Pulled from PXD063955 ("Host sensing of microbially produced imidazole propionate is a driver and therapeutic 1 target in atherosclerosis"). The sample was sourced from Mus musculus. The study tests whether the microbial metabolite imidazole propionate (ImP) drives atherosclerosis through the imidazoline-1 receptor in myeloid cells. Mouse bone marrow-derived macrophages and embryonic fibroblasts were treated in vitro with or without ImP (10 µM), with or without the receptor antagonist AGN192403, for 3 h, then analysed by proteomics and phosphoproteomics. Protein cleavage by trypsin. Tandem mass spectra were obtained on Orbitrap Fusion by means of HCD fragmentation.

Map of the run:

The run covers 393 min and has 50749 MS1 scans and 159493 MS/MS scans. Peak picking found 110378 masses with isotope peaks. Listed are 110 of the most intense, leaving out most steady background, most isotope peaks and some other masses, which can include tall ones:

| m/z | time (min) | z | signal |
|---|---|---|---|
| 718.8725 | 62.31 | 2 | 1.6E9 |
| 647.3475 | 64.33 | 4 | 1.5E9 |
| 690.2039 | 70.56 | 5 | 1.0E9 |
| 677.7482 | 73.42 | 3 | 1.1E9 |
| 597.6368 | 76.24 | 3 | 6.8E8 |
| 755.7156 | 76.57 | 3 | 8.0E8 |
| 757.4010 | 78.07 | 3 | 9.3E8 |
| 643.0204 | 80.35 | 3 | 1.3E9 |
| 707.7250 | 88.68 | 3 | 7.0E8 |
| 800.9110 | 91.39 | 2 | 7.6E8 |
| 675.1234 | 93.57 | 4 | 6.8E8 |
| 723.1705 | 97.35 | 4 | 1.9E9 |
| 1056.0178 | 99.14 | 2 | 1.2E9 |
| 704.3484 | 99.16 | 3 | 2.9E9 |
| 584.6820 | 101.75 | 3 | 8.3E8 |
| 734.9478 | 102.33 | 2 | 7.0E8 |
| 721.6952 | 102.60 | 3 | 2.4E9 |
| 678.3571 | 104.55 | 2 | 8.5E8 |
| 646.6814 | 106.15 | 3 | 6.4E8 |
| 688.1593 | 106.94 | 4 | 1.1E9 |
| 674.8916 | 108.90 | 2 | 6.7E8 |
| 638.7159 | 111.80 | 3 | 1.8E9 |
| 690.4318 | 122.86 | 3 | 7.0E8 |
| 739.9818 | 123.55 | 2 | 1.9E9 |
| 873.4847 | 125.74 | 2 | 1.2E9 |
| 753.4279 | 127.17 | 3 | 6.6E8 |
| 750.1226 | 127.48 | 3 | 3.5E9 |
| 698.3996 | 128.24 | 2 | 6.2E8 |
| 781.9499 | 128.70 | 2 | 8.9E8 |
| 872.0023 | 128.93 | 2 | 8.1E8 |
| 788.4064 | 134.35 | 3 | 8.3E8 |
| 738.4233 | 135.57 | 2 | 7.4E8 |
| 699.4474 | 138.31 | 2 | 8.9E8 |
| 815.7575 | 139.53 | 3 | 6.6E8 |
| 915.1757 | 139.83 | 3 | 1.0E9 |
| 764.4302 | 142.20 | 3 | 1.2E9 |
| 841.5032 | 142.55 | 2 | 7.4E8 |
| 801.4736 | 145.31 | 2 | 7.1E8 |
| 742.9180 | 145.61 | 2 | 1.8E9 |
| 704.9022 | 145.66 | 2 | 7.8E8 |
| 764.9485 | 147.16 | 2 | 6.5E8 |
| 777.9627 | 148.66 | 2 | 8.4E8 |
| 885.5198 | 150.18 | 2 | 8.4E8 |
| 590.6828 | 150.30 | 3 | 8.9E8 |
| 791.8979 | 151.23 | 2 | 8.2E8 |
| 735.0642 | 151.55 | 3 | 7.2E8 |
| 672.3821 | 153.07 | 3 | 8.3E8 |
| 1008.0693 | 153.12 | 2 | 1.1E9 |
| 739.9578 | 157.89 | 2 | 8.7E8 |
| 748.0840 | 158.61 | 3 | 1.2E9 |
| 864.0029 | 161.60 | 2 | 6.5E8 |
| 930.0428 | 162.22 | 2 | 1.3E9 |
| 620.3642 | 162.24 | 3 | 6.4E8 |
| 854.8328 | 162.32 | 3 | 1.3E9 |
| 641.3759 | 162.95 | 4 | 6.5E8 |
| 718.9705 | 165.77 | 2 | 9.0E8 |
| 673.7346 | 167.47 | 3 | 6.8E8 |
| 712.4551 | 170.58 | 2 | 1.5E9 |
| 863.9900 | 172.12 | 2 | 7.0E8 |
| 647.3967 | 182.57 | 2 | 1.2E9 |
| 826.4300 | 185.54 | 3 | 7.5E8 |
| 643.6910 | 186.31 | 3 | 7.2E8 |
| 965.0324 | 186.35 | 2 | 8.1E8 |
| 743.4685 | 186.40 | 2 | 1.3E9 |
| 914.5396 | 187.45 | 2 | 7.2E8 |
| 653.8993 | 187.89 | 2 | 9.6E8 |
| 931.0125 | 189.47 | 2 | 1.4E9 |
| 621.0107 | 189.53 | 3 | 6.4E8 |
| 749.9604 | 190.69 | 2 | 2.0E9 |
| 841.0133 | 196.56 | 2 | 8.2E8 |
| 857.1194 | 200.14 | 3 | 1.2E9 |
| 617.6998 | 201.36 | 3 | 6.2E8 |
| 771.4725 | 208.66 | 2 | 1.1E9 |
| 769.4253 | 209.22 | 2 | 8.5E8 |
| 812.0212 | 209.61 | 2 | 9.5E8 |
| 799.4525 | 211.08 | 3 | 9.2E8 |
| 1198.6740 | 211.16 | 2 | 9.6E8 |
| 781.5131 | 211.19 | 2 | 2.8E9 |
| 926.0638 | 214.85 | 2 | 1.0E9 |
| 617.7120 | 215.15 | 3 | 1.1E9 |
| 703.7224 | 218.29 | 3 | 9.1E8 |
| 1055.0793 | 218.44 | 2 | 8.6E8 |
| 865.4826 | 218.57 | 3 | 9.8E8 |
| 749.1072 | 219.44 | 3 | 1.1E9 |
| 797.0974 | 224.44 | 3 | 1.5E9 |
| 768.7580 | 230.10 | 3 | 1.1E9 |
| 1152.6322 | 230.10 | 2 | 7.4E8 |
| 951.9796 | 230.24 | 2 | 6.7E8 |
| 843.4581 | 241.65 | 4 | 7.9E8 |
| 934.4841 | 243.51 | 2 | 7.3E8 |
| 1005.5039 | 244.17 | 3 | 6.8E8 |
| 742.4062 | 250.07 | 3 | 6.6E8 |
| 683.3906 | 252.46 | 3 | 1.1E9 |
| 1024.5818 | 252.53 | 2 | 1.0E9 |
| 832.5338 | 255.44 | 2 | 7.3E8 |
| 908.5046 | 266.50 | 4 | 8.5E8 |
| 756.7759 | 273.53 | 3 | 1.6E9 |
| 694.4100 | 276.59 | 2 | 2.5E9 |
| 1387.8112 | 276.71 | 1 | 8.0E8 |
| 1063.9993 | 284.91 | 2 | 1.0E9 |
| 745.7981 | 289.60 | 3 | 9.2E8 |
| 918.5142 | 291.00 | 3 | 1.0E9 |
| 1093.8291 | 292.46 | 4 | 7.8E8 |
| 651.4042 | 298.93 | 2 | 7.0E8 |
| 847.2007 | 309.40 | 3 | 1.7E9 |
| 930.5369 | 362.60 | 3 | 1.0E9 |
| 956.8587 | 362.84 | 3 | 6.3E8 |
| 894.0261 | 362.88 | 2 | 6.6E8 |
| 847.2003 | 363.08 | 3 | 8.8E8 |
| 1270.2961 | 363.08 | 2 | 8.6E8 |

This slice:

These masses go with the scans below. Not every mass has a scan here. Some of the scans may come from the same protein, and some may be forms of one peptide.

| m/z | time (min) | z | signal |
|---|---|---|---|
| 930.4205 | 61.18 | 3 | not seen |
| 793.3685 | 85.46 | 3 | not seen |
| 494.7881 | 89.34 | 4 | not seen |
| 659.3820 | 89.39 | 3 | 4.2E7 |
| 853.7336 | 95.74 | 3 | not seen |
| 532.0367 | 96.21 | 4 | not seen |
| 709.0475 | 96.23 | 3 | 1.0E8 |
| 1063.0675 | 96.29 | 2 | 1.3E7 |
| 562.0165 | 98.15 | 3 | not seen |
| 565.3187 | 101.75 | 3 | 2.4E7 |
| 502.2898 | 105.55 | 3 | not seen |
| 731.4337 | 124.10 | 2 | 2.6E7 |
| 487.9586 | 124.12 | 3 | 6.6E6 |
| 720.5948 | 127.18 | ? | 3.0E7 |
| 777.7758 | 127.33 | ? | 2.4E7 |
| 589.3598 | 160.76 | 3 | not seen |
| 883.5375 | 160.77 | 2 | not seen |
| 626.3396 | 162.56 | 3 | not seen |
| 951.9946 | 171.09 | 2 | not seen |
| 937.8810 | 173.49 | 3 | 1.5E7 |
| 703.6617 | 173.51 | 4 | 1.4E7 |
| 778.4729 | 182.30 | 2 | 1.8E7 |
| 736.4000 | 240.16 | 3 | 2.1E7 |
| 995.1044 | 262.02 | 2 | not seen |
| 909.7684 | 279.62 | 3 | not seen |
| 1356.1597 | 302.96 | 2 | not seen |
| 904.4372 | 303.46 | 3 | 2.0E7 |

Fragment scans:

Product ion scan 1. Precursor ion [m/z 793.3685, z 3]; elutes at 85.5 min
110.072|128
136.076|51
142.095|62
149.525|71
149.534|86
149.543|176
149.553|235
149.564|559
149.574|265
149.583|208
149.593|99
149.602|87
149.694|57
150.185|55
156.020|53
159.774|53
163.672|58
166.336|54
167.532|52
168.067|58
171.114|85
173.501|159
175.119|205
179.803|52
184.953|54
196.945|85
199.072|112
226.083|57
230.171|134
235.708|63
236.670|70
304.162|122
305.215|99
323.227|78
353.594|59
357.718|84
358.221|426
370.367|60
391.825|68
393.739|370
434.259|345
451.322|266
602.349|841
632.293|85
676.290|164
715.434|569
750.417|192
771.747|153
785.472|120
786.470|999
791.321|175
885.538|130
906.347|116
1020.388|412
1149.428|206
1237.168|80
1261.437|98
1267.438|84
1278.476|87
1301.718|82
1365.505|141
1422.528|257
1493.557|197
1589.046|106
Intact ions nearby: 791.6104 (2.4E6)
Best hit: [+304.2071]-EPALAVAGSEENDDENEER [confident, 99%]
Source protein: Peptidylprolyl isomerase domain and WD repeat-containing protein 1 (Ppwd1, Q8CEC6)
Ion assignments:
ion	m/z
internal AV	171.114
y(1)	175.119
y(2)	304.162
cleaved tag	305.215
b(1)	434.259
b(3)	602.349
y(5)	676.290
b(4)	715.434
b(5)	786.470
y(6)	791.321
b(6)	885.538
y(7)	906.347
y(8)	1020.388
y(9)	1149.428
y(10)-NH3	1261.437
y(10)	1278.476
y(11)	1365.505
y(12)	1422.528
y(13)	1493.557

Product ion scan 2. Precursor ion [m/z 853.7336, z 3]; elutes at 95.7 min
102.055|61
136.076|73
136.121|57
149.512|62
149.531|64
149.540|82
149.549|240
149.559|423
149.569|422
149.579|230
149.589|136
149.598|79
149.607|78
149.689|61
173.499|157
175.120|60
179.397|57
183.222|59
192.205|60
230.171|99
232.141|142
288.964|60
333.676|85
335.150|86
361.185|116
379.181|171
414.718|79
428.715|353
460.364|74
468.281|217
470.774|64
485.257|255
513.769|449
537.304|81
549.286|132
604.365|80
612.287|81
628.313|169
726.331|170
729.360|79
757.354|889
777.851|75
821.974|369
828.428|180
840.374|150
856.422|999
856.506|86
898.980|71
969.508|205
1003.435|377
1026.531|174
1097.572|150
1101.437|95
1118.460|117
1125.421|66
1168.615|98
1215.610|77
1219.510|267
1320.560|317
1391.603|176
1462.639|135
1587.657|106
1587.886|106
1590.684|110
Best hit: [+304.2071]-YC[+57.0215]EVLGAAATTDYNNNHEGR [confident, 99%]
Source protein: Large proline-rich protein BAG6 (Bag6, Q9Z1R2)
Ion assignments:
ion	m/z
immonium E	102.055
immonium Y	136.076
y(1)	175.120
y(2)	232.141
y(3)	361.185
b(1)	468.281
y(5)	612.287
b(2)	628.313
y(6)	726.331
a(3)	729.360
b(3)	757.354
a(4)	828.428
y(7)	840.374
b(4)	856.422
b(5)	969.508
y(8)	1003.435
b(6)	1026.531
b(7)	1097.572
y(9)-NH3	1101.437
y(9)	1118.460
b(8)	1168.615
y(10)	1219.510
y(11)	1320.560
y(12)	1391.603
y(13)	1462.639
y(15)	1590.684

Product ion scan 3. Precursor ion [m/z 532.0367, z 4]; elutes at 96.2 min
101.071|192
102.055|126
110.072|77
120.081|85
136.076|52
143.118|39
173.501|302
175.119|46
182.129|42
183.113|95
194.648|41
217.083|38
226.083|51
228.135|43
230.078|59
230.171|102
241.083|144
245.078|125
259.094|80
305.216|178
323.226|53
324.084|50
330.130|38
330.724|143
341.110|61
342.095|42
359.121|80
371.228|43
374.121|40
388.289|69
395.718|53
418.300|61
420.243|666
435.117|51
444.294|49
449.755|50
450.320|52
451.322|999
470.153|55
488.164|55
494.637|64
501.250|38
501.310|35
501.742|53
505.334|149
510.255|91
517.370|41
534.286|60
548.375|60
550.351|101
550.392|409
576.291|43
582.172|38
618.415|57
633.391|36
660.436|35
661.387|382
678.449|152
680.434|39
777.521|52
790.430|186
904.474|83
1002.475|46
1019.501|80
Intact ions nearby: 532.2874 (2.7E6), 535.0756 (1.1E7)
Best hit: [+304.2071]-DIQENDEEAVQVK[+304.2071] [confident, 99%]
Source protein: 26S proteasome non-ATPase regulatory subunit 11 (Psmd11, Q8BG32)
Ion assignments:
ion	m/z
immonium Q	101.071
immonium E	102.055
internal DE-CO	217.083
internal VQ	228.135
internal ND	230.078
internal EE-H2O	241.083
internal DE	245.078
internal EE	259.094
cleaved tag	305.216
internal EEA	330.130
internal END-H2O	341.110
internal END	359.121
internal DEE	374.121
b(1)	420.243
y(1)	451.322
internal ENDE	488.164
a(2)	505.334
y(2)	550.392
a(3)	633.391
y(3)-H2O	660.436
b(3)	661.387
y(3)	678.449
y(4)	777.521
b(4)	790.430
b(5)	904.474
b(6)-NH3	1002.475
b(6)	1019.501

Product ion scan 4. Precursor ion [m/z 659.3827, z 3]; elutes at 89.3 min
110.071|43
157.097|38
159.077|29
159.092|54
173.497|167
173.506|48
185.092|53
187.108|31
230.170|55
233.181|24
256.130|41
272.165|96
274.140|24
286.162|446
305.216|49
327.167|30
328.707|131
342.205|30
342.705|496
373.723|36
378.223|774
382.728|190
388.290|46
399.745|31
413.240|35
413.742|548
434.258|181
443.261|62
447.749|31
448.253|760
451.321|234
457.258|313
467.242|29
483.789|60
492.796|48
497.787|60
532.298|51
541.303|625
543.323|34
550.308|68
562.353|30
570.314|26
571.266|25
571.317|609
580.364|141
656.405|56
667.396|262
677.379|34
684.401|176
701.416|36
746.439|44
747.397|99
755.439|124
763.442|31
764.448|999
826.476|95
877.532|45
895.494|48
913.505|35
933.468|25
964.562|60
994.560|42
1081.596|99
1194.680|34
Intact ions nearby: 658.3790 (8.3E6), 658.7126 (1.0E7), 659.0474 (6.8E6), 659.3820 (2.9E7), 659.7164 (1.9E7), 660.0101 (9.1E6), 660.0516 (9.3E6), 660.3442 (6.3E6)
Best hit: [+304.2071]-EHIAASVSIPSEK[+304.2071] [confident, 99%]
Source protein: Large proline-rich protein BAG6 (Bag6, Q9Z1R2)
Ion assignments:
ion	m/z
immonium H	110.071
internal PS-CO	157.097
internal AS	159.077
internal PS	185.092
internal SV	187.108
internal SVS-H2O	256.130
internal SVS	274.140
b(2)^2	286.162
cleaved tag	305.216
b(3)^2	342.705
y(4)-H2O^2	373.723
b(4)^2	378.223
y(4)^2	382.728
b(5)^2	413.742
b(1)	434.258
b(6)-H2O^2	448.253
y(1)	451.321
b(6)^2	457.258
b(7)-H2O^2	497.787
b(8)-H2O^2	541.303
a(2)	543.323
b(8)^2	550.308
y(2)-H2O	562.353
b(2)	571.317
y(2)	580.364
a(3)	656.405
y(3)	667.396
b(3)	684.401
y(4)-H2O	746.439
b(4)	755.439
y(4)	764.448
b(5)	826.476
y(5)	877.532
b(6)-H2O	895.494
b(6)	913.505
y(6)	964.562
b(7)-H2O	994.560
b(8)-H2O	1081.596
b(9)-H2O	1194.680

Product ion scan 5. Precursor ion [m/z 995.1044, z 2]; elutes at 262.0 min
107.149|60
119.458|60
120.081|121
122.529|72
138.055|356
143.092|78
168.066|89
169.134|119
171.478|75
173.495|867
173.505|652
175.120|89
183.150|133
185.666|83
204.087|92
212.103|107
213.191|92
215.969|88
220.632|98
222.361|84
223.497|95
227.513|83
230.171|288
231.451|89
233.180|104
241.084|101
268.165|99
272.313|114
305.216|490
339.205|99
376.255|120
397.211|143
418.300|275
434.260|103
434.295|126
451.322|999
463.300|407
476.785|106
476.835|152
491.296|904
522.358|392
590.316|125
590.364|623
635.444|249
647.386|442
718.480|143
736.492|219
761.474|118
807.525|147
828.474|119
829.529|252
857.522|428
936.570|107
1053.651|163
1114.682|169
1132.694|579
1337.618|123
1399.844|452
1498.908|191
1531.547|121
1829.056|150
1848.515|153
Best hit: [+304.2071]-WVGPLPVEATLAK[+304.2071] [confident, 99%]
Source protein: Peptidylprolyl isomerase domain and WD repeat-containing protein 1 (Ppwd1, Q8CEC6)
Ion assignments:
ion	m/z
internal GPL	268.165
cleaved tag	305.216
internal PVEA	397.211
y(1)-NH3	434.295
y(1)	451.322
a(1)	463.300
b(1)	491.296
y(2)	522.358
b(2)	590.364
y(3)	635.444
b(3)	647.386
y(4)-H2O	718.480
y(4)	736.492
y(5)	807.525
a(5)	829.529
b(5)	857.522
y(6)	936.570
b(7)	1053.651
y(8)-H2O	1114.682
y(8)	1132.694
y(11)	1399.844
y(12)	1498.908

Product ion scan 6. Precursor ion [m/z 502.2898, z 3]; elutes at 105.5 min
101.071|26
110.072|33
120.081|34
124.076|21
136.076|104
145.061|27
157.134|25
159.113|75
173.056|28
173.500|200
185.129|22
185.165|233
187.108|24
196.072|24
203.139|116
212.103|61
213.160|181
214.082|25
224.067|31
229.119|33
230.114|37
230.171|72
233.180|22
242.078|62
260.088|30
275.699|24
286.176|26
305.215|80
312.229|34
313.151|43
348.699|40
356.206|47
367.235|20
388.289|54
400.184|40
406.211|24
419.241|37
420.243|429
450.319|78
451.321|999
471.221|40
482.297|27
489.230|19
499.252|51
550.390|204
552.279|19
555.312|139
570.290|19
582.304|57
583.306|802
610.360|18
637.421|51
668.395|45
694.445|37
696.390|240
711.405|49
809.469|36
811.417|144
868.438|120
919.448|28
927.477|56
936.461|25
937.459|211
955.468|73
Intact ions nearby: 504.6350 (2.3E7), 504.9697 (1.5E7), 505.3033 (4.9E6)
Best hit: [+304.2071]-DYLDGSVK[+304.2071] [confident, 99%]
Source protein: Large T antigen (L factor type I (LF1), Q04187)
Ion assignments:
ion	m/z
immonium Y	136.076
internal GS	145.061
internal SV-CO	159.113
internal DG	173.056
internal SV	187.108
internal LD	229.119
internal DGS-H2O	242.078
internal DGS	260.088
y(2)^2	275.699
cleaved tag	305.215
b(1)	420.243
y(1)	451.321
y(2)	550.390
a(2)	555.312
b(2)	583.306
y(3)	637.421
a(3)	668.395
y(4)	694.445
b(3)	696.390
y(5)	809.469
b(4)	811.417
b(5)	868.438
a(6)	927.477
b(6)-H2O	937.459
b(6)	955.468

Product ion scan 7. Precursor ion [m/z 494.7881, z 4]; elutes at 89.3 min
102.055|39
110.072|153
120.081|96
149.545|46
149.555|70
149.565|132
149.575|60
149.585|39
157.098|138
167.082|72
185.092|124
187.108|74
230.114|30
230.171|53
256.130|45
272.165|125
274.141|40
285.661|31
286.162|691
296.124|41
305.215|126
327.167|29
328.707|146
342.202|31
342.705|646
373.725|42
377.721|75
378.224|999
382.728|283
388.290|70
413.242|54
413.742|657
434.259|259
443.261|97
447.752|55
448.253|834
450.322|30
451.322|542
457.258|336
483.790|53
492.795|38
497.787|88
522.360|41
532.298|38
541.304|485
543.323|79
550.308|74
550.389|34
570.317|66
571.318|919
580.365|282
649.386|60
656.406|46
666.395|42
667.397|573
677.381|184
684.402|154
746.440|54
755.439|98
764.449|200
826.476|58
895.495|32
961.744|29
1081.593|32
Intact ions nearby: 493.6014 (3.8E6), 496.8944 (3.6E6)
The same neutral mass as scan 4, in a different charge state and at about the same time. Shared peaks include that scan's b(5)^2, b(6)^2, b(8)^2, y(1), y(2), y(3), y(4) and y(4)^2.
Best hit: [+304.2071]-EHIAASVSIPSEK[+304.2071] [confident, 99%]
Source protein: Large proline-rich protein BAG6 (Bag6, Q9Z1R2)
Ion assignments:
ion	m/z
immonium E	102.055
immonium H	110.072
internal PS-CO	157.098
internal PS-H2O	167.082
internal PS	185.092
internal SV	187.108
internal AAS	230.114
internal SVS-H2O	256.130
internal SVS	274.141
b(2)^2	286.162
cleaved tag	305.215
b(3)^2	342.705
y(4)-H2O^2	373.725
b(4)^2	378.224
y(4)^2	382.728
b(5)^2	413.742
b(1)	434.259
b(6)-H2O^2	448.253
y(1)	451.322
b(6)^2	457.258
b(7)-H2O^2	497.787
b(8)-H2O^2	541.304
a(2)	543.323
b(8)^2	550.308
b(2)	571.318
y(2)	580.365
y(3)-H2O	649.386
a(3)	656.406
b(3)-H2O	666.395
y(3)	667.397
b(3)	684.402
y(4)-H2O	746.440
b(4)	755.439
y(4)	764.449
b(5)	826.476
b(6)-H2O	895.495
b(8)-H2O	1081.593

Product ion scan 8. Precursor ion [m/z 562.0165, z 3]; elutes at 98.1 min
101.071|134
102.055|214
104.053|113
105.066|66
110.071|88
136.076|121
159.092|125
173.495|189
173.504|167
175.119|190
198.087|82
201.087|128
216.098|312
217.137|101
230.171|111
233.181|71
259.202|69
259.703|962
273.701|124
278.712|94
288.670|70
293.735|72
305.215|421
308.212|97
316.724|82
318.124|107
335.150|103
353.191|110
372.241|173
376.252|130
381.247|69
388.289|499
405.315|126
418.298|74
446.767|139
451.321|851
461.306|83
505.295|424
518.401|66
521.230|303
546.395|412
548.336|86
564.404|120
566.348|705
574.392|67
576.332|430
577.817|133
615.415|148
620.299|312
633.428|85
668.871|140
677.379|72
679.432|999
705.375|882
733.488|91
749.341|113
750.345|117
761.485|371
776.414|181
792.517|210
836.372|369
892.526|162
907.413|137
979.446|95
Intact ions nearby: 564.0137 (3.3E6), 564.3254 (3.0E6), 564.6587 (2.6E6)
Best hit: K[+304.2071]LSQMILDK[+304.2071] [probable, 95%]
Source protein: 26S proteasome non-ATPase regulatory subunit 11 (Psmd11, Q8BG32)
Ion assignments:
ion	m/z
immonium Q	101.071
immonium M	104.053
b(2)^2	273.701
cleaved tag	305.215
b(3)-H2O^2	308.212
b(4)-H2O^2	372.241
b(4)^2	381.247
a(1)	405.315
b(5)^2	446.767
y(1)	451.321
a(2)	518.401
b(2)	546.395
y(2)-H2O	548.336
y(2)	566.348
b(3)-H2O	615.415
b(3)	633.428
y(3)	679.432
a(4)	733.488
b(4)	761.485
y(4)	792.517
b(5)	892.526

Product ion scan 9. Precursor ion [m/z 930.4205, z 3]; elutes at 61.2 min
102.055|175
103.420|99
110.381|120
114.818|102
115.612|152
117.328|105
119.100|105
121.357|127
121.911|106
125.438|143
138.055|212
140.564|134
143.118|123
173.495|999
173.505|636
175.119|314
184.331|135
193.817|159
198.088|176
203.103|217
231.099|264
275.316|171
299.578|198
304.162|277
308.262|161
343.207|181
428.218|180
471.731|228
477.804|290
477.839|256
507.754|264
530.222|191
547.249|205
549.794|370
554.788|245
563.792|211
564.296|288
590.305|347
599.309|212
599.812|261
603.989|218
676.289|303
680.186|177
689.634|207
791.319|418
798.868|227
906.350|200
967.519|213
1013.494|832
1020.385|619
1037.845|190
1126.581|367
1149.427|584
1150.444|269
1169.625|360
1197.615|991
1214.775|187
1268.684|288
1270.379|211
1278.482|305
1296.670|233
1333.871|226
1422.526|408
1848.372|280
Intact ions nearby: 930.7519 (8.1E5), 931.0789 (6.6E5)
Against scan 1, the neutral mass is about 411.16 Da heavier. The peaks in common include that scan's y(2), y(5), y(6), y(7), y(8), y(9), y(10) and y(12). Shifted by that mass: that scan's b(3) to 1013.494 (b(9) here), b(4) to 1126.581 (b(10) here), b(5) to 1197.615 (b(11) here), b(6) to 1296.670 (b(12) here).
Best hit: TELSEREPALAVAGSEENDDENEER [confident, 99%]
Source protein: Peptidylprolyl isomerase domain and WD repeat-containing protein 1 (Ppwd1, Q8CEC6)
Ion assignments:
ion	m/z
immonium E	102.055
y(1)	175.119
a(2)	203.103
b(2)	231.099
y(2)	304.162
b(8)^2	471.731
y(4)-NH3	530.222
y(4)	547.249
b(10)-H2O^2	554.788
b(10)^2	563.792
b(10)^2+i	564.296
b(11)-H2O^2	590.305
b(11)^2	599.309
b(11)^2+i	599.812
y(5)	676.289
y(6)	791.319
y(7)	906.350
b(9)	1013.494
y(8)	1020.385
b(10)	1126.581
y(9)	1149.427
a(11)	1169.625
b(11)	1197.615
a(12)	1268.684
y(10)	1278.482
b(12)	1296.670
y(12)	1422.526

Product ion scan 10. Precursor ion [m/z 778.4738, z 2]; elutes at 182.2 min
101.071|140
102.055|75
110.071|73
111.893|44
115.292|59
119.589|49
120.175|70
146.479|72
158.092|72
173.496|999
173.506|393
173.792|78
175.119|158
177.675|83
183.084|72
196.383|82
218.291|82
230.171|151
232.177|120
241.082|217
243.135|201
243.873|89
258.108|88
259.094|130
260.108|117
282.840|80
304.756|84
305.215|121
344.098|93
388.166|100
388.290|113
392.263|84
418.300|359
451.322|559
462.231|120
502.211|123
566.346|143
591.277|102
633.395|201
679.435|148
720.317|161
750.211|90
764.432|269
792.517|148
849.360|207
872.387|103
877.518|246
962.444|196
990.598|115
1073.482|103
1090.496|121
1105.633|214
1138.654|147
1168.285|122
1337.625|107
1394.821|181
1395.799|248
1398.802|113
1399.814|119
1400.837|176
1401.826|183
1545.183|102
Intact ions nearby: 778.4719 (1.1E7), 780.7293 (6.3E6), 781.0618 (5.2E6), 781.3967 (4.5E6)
Compared with scan 8, this peptide measures about 128.09 Da lighter. Recurring here: that scan's y(1), y(2), y(3) and y(4). Shifted by that mass: that scan's b(2) to 418.300 (b(1) here), b(4) to 633.395 (b(3) here), b(5) to 764.432 (b(4) here).
Best hit: [+304.2071]-LSQMILDK[+304.2071] [confident, 99%]
Source protein: 26S proteasome non-ATPase regulatory subunit 11 (Psmd11, Q8BG32)
Ion assignments:
ion	m/z
immonium Q	101.071
cleaved tag	305.215
b(1)	418.300
y(1)	451.322
y(2)	566.346
b(3)	633.395
y(3)	679.435
b(4)	764.432
y(4)	792.517
b(5)	877.518
b(6)	990.598
b(7)	1105.633
y(7)	1138.654

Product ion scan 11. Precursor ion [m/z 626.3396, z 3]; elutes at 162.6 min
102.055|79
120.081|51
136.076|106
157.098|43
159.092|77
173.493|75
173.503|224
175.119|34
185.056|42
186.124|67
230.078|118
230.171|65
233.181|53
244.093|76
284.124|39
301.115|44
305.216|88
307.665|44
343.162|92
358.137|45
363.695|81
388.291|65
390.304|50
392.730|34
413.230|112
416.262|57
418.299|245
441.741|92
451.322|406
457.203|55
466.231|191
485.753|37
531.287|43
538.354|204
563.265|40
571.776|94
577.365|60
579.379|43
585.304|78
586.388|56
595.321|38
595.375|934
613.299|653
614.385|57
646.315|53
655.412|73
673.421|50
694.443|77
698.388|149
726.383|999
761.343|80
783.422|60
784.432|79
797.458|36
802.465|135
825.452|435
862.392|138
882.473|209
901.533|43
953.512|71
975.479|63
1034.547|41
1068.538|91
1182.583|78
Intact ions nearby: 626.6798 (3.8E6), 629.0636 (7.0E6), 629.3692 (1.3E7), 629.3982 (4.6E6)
Best hit: [+304.2071]-IPASEVLTDDDLQR selected as M+1 [probable, 90%]
Source protein: Protection of telomeres protein 1 (Pot1, Q91WC1)
Ion assignments:
ion	m/z
immonium E	102.055
y(1)	175.119
cleaved tag	305.216
a(1)	390.304
y(3)	416.262
b(1)	418.299
y(4)	531.287
b(3)	586.388
y(5)	646.315
b(4)-H2O	655.412
b(4)	673.421
y(6)	761.343
b(5)	802.465
y(7)	862.392
b(6)	901.533
y(8)	975.479

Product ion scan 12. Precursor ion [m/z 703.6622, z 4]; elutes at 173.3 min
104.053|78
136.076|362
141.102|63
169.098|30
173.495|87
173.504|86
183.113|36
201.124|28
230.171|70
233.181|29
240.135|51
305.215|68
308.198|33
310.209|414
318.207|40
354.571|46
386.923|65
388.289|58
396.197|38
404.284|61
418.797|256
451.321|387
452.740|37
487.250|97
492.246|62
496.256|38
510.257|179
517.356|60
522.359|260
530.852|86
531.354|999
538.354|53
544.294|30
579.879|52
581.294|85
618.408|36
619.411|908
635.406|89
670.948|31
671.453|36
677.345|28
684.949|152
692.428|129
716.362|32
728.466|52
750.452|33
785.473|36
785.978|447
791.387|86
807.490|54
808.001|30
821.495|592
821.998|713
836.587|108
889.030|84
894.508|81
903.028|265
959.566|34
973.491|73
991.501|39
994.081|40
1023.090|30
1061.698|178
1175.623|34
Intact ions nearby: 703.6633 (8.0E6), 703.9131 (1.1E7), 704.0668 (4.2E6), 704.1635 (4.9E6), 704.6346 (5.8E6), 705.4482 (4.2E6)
Best hit: [+304.2071]-VK[+304.2071]PQPPLSDAYLSGMPAK[+304.2071] [confident, 99%]
Source protein: Large proline-rich protein BAG6 (Bag6, Q9Z1R2)
Ion assignments:
ion	m/z
immonium M	104.053
immonium Y	136.076
internal PA-CO	141.102
internal PA	169.098
internal LS-H2O	183.113
internal LS	201.124
cleaved tag	305.215
internal PPL	308.198
y(3)^2	310.209
b(1)	404.284
b(2)^2	418.797
y(1)	451.321
internal PPLSD	510.257
y(2)	522.359
b(4)^2	531.354
b(5)^2	579.879
internal PPLSDA	581.294
y(3)	619.411
b(7)^2	684.949
b(8)^2	728.466
y(4)	750.452
b(9)^2	785.978
b(10)^2	821.495
b(10)^2+i	821.998
b(2)	836.587
y(6)	894.508
b(11)^2	903.028
b(12)^2	959.566
b(13)-H2O^2	994.081
b(14)-NH3^2	1023.090
b(4)	1061.698

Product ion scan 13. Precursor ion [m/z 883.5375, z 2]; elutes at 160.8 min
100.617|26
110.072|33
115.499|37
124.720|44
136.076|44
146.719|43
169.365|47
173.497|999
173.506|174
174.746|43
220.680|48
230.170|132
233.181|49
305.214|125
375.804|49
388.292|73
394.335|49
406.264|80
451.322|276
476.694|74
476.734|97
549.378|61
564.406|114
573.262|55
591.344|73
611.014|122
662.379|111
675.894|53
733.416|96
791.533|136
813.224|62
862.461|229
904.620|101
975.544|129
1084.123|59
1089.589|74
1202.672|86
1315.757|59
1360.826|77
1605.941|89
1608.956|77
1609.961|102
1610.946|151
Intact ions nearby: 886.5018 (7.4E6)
Best hit: [+304.2071]-TGQAAELGGLLK[+304.2071] [confident, 99%]
Source protein: 26S proteasome non-ATPase regulatory subunit 11 (Psmd11, Q8BG32)
Ion assignments:
ion	m/z
cleaved tag	305.214
b(1)	406.264
y(1)	451.322
y(2)	564.406
b(3)	591.344
b(4)	662.379
b(5)	733.416
y(5)	791.533
b(6)	862.461
y(6)	904.620
b(7)	975.544
b(9)	1089.589
b(10)	1202.672
b(11)	1315.757
y(11)	1360.826

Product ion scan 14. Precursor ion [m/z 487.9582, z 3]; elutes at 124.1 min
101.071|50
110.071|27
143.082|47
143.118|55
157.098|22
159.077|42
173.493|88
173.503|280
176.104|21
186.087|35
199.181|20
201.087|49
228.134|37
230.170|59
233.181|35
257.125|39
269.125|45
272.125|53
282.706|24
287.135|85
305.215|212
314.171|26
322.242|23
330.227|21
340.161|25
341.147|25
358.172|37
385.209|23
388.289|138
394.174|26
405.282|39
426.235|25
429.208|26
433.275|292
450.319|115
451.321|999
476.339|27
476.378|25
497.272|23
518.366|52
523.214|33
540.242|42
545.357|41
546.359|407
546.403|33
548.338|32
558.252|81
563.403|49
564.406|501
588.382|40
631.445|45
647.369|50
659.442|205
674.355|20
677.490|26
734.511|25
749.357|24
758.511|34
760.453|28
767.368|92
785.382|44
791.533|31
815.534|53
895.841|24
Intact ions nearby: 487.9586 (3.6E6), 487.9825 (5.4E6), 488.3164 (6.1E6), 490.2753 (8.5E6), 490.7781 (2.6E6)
Relative to scan 13, the neutral mass is about 304.21 Da lighter. The peaks in common include that scan's y(1), y(2) and y(5). Shifted by that mass: scan 13's b(3) to 287.135, b(4) to 358.172, b(5) to 429.208, b(6) to 558.252, b(9) to 785.382.
Best hit: TGQAAELGGLLK[+304.2071] [confident, 99%]
Source protein: 26S proteasome non-ATPase regulatory subunit 11 (Psmd11, Q8BG32)
Ion assignments:
ion	m/z
immonium Q	101.071
internal AA	143.082
b(2)	159.077
internal GQ	186.087
internal AE	201.087
internal LGG	228.134
internal GQA	257.125
b(3)-H2O	269.125
internal AAE	272.125
y(2)^2	282.706
b(3)	287.135
cleaved tag	305.215
internal AEL	314.171
b(4)-H2O	340.161
b(4)-NH3	341.147
b(4)	358.172
internal AAEL	385.209
b(5)	429.208
y(1)	451.321
b(6)-H2O	540.242
b(6)	558.252
y(2)	564.406
y(3)	677.490
y(4)	734.511
b(9)-H2O	767.368
b(9)	785.382
y(5)	791.533

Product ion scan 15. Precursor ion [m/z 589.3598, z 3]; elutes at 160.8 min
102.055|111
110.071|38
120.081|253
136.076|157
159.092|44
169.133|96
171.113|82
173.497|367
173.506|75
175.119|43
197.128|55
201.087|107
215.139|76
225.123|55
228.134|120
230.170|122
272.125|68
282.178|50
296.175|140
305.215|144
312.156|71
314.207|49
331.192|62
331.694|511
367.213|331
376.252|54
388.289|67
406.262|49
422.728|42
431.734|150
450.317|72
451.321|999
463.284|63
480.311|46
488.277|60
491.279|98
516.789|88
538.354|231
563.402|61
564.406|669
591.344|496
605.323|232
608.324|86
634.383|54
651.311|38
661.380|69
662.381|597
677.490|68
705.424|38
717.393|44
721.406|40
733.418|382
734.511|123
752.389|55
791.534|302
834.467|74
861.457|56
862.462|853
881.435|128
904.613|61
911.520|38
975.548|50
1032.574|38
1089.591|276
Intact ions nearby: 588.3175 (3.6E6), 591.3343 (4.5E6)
The same neutral mass as scan 13, at another charge and at about the same time. Shared peaks include scan 13's b(5), b(6), b(7), b(9), y(1), y(2), y(5) and y(6).
Best hit: [+304.2071]-TGQAAELGGLLK[+304.2071] [confident, 99%]
Source protein: 26S proteasome non-ATPase regulatory subunit 11 (Psmd11, Q8BG32)
Ion assignments:
ion	m/z
immonium E	102.055
internal LG	171.113
internal AE	201.087
internal LGG	228.134
internal AAE	272.125
cleaved tag	305.215
b(1)	406.262
y(1)	451.321
b(2)	463.284
y(2)	564.406
b(3)	591.344
a(4)	634.383
b(4)	662.381
y(3)	677.490
a(5)	705.424
b(5)	733.418
y(4)	734.511
y(5)	791.534
a(6)	834.467
b(6)	862.462
y(6)	904.613
b(7)	975.548
b(8)	1032.574
b(9)	1089.591

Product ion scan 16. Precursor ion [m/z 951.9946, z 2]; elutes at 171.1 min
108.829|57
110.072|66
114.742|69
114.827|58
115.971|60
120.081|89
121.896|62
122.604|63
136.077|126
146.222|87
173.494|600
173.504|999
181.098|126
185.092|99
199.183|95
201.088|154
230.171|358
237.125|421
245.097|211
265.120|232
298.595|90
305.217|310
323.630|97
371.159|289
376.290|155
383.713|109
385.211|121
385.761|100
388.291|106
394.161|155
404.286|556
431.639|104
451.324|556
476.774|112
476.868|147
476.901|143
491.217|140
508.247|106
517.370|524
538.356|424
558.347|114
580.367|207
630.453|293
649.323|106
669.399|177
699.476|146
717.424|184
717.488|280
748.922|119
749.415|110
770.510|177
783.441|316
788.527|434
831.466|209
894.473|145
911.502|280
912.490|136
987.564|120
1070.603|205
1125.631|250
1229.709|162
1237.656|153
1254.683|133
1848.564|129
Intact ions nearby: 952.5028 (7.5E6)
Best hit: TYEAALETIQNMSK[+304.2071] [confident, 99%]
Source protein: 26S proteasome non-ATPase regulatory subunit 11 (Psmd11, Q8BG32)
Ion assignments:
ion	m/z
immonium Y	136.077
a(2)	237.125
b(2)	265.120
cleaved tag	305.217
internal EAAL	385.211
b(3)	394.161
y(1)	451.324
y(2)	538.356
b(6)	649.323
y(3)	669.399
y(4)	783.441
y(5)-NH3	894.473
y(5)	911.502
y(7)	1125.631
y(8)-NH3	1237.656
y(8)	1254.683

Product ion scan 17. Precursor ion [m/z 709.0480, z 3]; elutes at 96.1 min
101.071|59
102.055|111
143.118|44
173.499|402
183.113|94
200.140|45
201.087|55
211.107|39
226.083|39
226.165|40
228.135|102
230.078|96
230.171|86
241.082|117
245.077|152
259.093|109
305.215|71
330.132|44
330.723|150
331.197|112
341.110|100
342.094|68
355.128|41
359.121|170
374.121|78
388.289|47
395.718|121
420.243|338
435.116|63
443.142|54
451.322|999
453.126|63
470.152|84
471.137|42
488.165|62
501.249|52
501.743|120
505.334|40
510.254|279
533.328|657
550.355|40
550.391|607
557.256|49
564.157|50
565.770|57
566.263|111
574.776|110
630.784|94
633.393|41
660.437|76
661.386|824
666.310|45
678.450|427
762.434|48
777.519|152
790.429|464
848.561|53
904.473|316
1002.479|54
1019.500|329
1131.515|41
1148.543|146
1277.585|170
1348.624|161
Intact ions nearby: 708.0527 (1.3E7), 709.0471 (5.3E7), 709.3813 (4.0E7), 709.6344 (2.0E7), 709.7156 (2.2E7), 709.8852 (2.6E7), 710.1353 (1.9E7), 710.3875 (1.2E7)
Same neutral mass as scan 3, in a different charge state and at about the same time. Recurring here: scan 3's b(3), b(4), b(5), b(6), y(1), y(2), y(3) and y(4).
Best hit: [+304.2071]-DIQENDEEAVQVK[+304.2071] [confident, 99%]
Source protein: 26S proteasome non-ATPase regulatory subunit 11 (Psmd11, Q8BG32)
Ion assignments:
ion	m/z
immonium Q	101.071
immonium E	102.055
internal VQ-CO	200.140
internal EA	201.087
y(1)^2	226.165
internal VQ	228.135
internal ND	230.078
internal EE-H2O	241.082
internal DE	245.077
internal EE	259.093
cleaved tag	305.215
internal EEA	330.132
internal END-H2O	341.110
internal END	359.121
internal DEE	374.121
b(1)	420.243
y(1)	451.322
internal ENDE	488.165
a(2)	505.334
b(2)	533.328
y(2)	550.391
a(3)	633.393
y(3)-H2O	660.437
b(3)	661.386
y(3)	678.450
a(4)	762.434
y(4)	777.519
b(4)	790.429
y(5)	848.561
b(5)	904.473
b(6)-NH3	1002.479
b(6)	1019.500
b(7)-NH3	1131.515
b(7)	1148.543
b(8)	1277.585
b(9)	1348.624

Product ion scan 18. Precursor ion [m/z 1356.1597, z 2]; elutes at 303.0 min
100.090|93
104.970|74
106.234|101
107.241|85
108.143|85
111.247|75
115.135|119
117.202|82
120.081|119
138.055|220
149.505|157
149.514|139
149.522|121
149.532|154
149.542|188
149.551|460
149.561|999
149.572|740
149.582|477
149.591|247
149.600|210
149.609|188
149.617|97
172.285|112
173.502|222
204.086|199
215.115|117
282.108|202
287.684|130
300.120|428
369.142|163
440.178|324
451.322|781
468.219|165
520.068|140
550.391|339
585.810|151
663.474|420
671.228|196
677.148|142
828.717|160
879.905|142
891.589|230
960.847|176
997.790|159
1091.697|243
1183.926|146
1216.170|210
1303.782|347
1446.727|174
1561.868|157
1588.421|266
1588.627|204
Best hit: [+42.0106]-MEPSDSASTAMEEPDSLEVLVK[+304.2071] [probable, 90%]
Source protein: Large proline-rich protein BAG6 (Bag6, Q9Z1R2)
Ion assignments:
ion	m/z
internal PSD-H2O	282.108
internal PSD	300.120
y(1)	451.322
y(2)	550.391
y(3)	663.474
y(5)	891.589
y(7)	1091.697
y(9)	1303.782
y(11)	1561.868

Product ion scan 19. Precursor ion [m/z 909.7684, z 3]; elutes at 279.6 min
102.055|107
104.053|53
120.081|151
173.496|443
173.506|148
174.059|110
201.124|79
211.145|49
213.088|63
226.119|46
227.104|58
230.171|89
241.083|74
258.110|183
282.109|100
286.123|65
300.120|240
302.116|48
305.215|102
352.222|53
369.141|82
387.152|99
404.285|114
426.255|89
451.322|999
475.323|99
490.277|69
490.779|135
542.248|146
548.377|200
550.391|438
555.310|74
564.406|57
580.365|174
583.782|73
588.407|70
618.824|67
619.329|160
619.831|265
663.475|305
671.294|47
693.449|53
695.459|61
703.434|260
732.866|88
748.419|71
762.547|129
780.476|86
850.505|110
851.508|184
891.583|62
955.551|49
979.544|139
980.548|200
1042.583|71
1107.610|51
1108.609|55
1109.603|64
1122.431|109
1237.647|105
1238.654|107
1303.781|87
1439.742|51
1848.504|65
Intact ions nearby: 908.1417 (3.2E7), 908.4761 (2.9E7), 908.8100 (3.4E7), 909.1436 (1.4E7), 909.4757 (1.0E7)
Relative to scan 18, the neutral mass is about 15.98 Da heavier. The peaks in common include scan 18's y(1), y(2), y(3), y(5) and y(9).
Best hit: [+42.0106]-MEPSDSASTAM[+15.9949]EEPDSLEVLVK[+304.2071] [likely, 70%]; else [+42.0106]-M[+15.9949]EPSDSASTAMEEPDSLEVLVK[+304.2071] [unlikely, 15%]
Source protein: Large proline-rich protein BAG6 (Bag6, Q9Z1R2)
Ion assignments (first sequence):
ion	m/z
immonium E	102.055
immonium M	104.053
b(1)	174.059
internal PSD-H2O	282.109
internal PSD	300.120
cleaved tag	305.215
internal PSDS	387.152
y(1)	451.322
internal PDSLE	542.248
y(2)	550.391
y(3)	663.475
y(4)	762.547
y(5)	891.583
y(9)	1303.781

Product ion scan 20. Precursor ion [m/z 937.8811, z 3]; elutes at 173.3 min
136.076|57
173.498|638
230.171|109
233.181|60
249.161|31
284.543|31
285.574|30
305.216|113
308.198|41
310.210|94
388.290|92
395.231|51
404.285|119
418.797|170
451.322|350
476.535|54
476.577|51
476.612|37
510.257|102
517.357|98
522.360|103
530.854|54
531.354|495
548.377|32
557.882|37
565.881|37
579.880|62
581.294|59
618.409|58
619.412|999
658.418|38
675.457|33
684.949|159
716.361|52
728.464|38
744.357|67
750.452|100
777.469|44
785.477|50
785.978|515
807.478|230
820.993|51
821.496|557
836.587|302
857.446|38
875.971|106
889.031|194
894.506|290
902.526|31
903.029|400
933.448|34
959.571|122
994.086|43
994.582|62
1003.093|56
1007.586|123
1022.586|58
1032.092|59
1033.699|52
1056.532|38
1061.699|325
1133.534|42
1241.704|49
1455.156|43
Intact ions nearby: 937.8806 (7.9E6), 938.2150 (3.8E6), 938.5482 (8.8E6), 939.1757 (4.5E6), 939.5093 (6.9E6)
The same neutral mass as scan 12, in a different charge state and at about the same time. Shared peaks include scan 12's b(11)^2, b(12)^2, y(1), y(2), y(3), y(3)^2, y(4) and y(6).
Best hit: [+304.2071]-VK[+304.2071]PQPPLSDAYLSGMPAK[+304.2071] [confident, 99%]
Source protein: Large proline-rich protein BAG6 (Bag6, Q9Z1R2)
Ion assignments:
ion	m/z
immonium Y	136.076
cleaved tag	305.216
internal PPL	308.198
y(3)^2	310.210
internal PPLS	395.231
b(1)	404.285
b(2)^2	418.797
y(1)	451.322
internal PPLSD	510.257
y(2)	522.360
b(4)^2	531.354
b(5)^2	579.880
internal PPLSDA	581.294
y(3)	619.412
internal K[+304.2071]PQ	658.418
b(7)^2	684.949
b(8)^2	728.464
y(4)	750.452
b(9)-NH3^2	777.469
b(9)^2	785.978
y(5)	807.478
b(10)^2	821.496
b(2)	836.587
y(14)^2	875.971
y(6)	894.506
b(11)^2	903.029
b(12)^2	959.571
b(13)-H2O^2	994.086
b(13)-NH3^2	994.582
b(13)^2	1003.093
y(7)	1007.586
b(14)-H2O^2	1022.586
a(4)	1033.699
b(4)	1061.699

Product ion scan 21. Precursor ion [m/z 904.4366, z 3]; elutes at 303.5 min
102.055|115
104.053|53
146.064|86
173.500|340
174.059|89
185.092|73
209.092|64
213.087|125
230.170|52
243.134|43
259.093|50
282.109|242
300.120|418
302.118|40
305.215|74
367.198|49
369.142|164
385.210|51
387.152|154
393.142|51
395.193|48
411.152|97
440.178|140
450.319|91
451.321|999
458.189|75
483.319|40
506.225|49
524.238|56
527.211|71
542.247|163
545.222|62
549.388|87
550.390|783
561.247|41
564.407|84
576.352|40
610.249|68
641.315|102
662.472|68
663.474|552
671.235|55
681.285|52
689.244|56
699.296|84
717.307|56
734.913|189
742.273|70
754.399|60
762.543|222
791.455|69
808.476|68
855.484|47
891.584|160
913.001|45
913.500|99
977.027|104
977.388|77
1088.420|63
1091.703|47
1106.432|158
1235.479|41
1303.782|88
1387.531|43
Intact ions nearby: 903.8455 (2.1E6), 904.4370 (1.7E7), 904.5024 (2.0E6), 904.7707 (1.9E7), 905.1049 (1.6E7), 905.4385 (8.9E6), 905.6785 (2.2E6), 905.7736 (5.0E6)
Same neutral mass as scan 18, at another charge. Shared peaks include that scan's y(1), y(2), y(3), y(5), y(7) and y(9).
Best hit: [+42.0106]-MEPSDSASTAMEEPDSLEVLVK[+304.2071] [probable, 90%]
Source protein: Large proline-rich protein BAG6 (Bag6, Q9Z1R2)
Ion assignments:
ion	m/z
immonium E	102.055
immonium M	104.053
a(1)	146.064
b(1)	174.059
internal PS	185.092
internal PD	213.087
internal LE	243.134
internal EE	259.093
internal PSD-H2O	282.109
internal PSD	300.120
cleaved tag	305.215
internal PSDS	387.152
y(1)	451.321
internal PSDSA	458.189
internal PDSLE	542.247
internal PSDSAS	545.222
y(2)	550.390
internal PDSLEV	641.315
y(3)	663.474
b(6)-H2O	671.235
b(6)	689.244
b(7)-H2O	742.273
y(4)	762.543
y(5)	891.584
y(7)	1091.703
y(9)	1303.782

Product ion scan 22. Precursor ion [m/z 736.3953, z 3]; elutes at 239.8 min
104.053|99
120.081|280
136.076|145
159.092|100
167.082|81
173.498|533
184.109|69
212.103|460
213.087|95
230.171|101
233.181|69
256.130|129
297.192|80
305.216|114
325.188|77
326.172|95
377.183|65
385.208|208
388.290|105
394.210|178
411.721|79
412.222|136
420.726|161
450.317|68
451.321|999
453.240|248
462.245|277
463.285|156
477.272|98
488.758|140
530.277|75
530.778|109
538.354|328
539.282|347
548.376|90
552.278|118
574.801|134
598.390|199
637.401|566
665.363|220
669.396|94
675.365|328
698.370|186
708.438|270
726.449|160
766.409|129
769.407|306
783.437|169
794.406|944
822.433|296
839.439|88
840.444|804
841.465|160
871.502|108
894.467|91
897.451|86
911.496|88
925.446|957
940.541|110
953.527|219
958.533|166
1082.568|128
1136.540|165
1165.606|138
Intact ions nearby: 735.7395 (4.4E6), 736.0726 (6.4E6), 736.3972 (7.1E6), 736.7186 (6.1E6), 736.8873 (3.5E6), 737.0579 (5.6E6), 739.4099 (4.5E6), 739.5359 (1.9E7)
Compared with scan 16, the neutral mass is about 304.19 Da heavier. Recurring here: scan 16's y(1), y(2), y(3), y(4) and y(5). Shifted by that mass: that scan's b(6) to 953.527.
Best hit: [+304.2071]-TYEAALETIQNMSK[+304.2071] [probable, 90%]
Source protein: 26S proteasome non-ATPase regulatory subunit 11 (Psmd11, Q8BG32)
Ion assignments:
ion	m/z
immonium M	104.053
immonium Y	136.076
cleaved tag	305.216
internal EAAL	385.208
y(1)	451.321
y(2)	538.354
y(3)	669.396
b(3)	698.370
y(4)-NH3	766.409
b(4)	769.407
y(4)	783.437
b(5)-H2O	822.433
b(5)	840.444
y(5)-NH3	894.467
y(5)	911.496
b(6)	953.527
b(7)	1082.568
b(8)-H2O	1165.606

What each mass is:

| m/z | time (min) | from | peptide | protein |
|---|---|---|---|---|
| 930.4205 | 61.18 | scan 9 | TELSEREPALAVAGSEENDDENEER | Ppwd1 |
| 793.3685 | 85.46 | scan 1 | [+304.2071]-EPALAVAGSEENDDENEER | Ppwd1 |
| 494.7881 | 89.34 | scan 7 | [+304.2071]-EHIAASVSIPSEK[+304.2071] | Bag6 |
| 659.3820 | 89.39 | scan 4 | [+304.2071]-EHIAASVSIPSEK[+304.2071] | Bag6 |
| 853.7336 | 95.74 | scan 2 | [+304.2071]-YC[+57.0215]EVLGAAATTDYNNNHEGR | Bag6 |
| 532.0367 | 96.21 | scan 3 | [+304.2071]-DIQENDEEAVQVK[+304.2071] | Psmd11 |
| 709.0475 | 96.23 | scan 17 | [+304.2071]-DIQENDEEAVQVK[+304.2071] | Psmd11 |
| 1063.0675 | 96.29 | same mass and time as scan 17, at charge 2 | [+304.2071]-DIQENDEEAVQVK[+304.2071] | Psmd11 |
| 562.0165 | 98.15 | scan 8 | K[+304.2071]LSQMILDK[+304.2071] | Psmd11 |
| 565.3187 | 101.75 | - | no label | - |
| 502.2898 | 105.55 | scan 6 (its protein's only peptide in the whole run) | [+304.2071]-DYLDGSVK[+304.2071] | L factor type I (LF1) (rests on one peptide) |
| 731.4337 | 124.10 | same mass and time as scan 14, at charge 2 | TGQAAELGGLLK[+304.2071] | Psmd11 |
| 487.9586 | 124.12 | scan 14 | TGQAAELGGLLK[+304.2071] | Psmd11 |
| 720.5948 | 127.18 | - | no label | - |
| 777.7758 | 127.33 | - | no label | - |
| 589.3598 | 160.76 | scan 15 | [+304.2071]-TGQAAELGGLLK[+304.2071] | Psmd11 |
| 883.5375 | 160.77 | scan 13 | [+304.2071]-TGQAAELGGLLK[+304.2071] | Psmd11 |
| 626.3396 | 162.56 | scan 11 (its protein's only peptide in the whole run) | [+304.2071]-IPASEVLTDDDLQR selected as M+1 | Pot1 (rests on one peptide) |
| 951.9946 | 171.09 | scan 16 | TYEAALETIQNMSK[+304.2071] | Psmd11 |
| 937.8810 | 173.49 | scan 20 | [+304.2071]-VK[+304.2071]PQPPLSDAYLSGMPAK[+304.2071] | Bag6 |
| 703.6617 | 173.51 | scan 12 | [+304.2071]-VK[+304.2071]PQPPLSDAYLSGMPAK[+304.2071] | Bag6 |
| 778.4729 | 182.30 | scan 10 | [+304.2071]-LSQMILDK[+304.2071] | Psmd11 |
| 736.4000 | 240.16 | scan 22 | [+304.2071]-TYEAALETIQNMSK[+304.2071] | Psmd11 |
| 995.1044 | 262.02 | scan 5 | [+304.2071]-WVGPLPVEATLAK[+304.2071] | Ppwd1 |
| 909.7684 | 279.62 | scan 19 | [+42.0106]-MEPSDSASTAM[+15.9949]EEPDSLEVLVK[+304.2071] (site uncertain) | Bag6 |
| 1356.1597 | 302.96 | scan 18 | [+42.0106]-MEPSDSASTAMEEPDSLEVLVK[+304.2071] | Bag6 |
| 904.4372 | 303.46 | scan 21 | [+42.0106]-MEPSDSASTAMEEPDSLEVLVK[+304.2071] | Bag6 |

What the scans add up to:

- Scans 1, 5 and 9: 3 peptides of Peptidylprolyl isomerase domain and WD repeat-containing protein 1 (Ppwd1, Q8CEC6). These scans cover residues 25-62 of its 646 residues.
- Scans 2, 4, 7, 12, 18, 19, 20 and 21: 4 peptides of Large proline-rich protein BAG6 (Bag6, Q9Z1R2). These scans cover residues 1-22, 44-56, 298-317 and 1054-1071 of its 1154 residues.
- Scans 3, 8, 10, 13, 14, 15, 16, 17 and 22: 5 peptides of 26S proteasome non-ATPase regulatory subunit 11 (Psmd11, Q8BG32). These scans cover residues 34-46, 60-71, 364-372 and 396-409 of its 422 residues.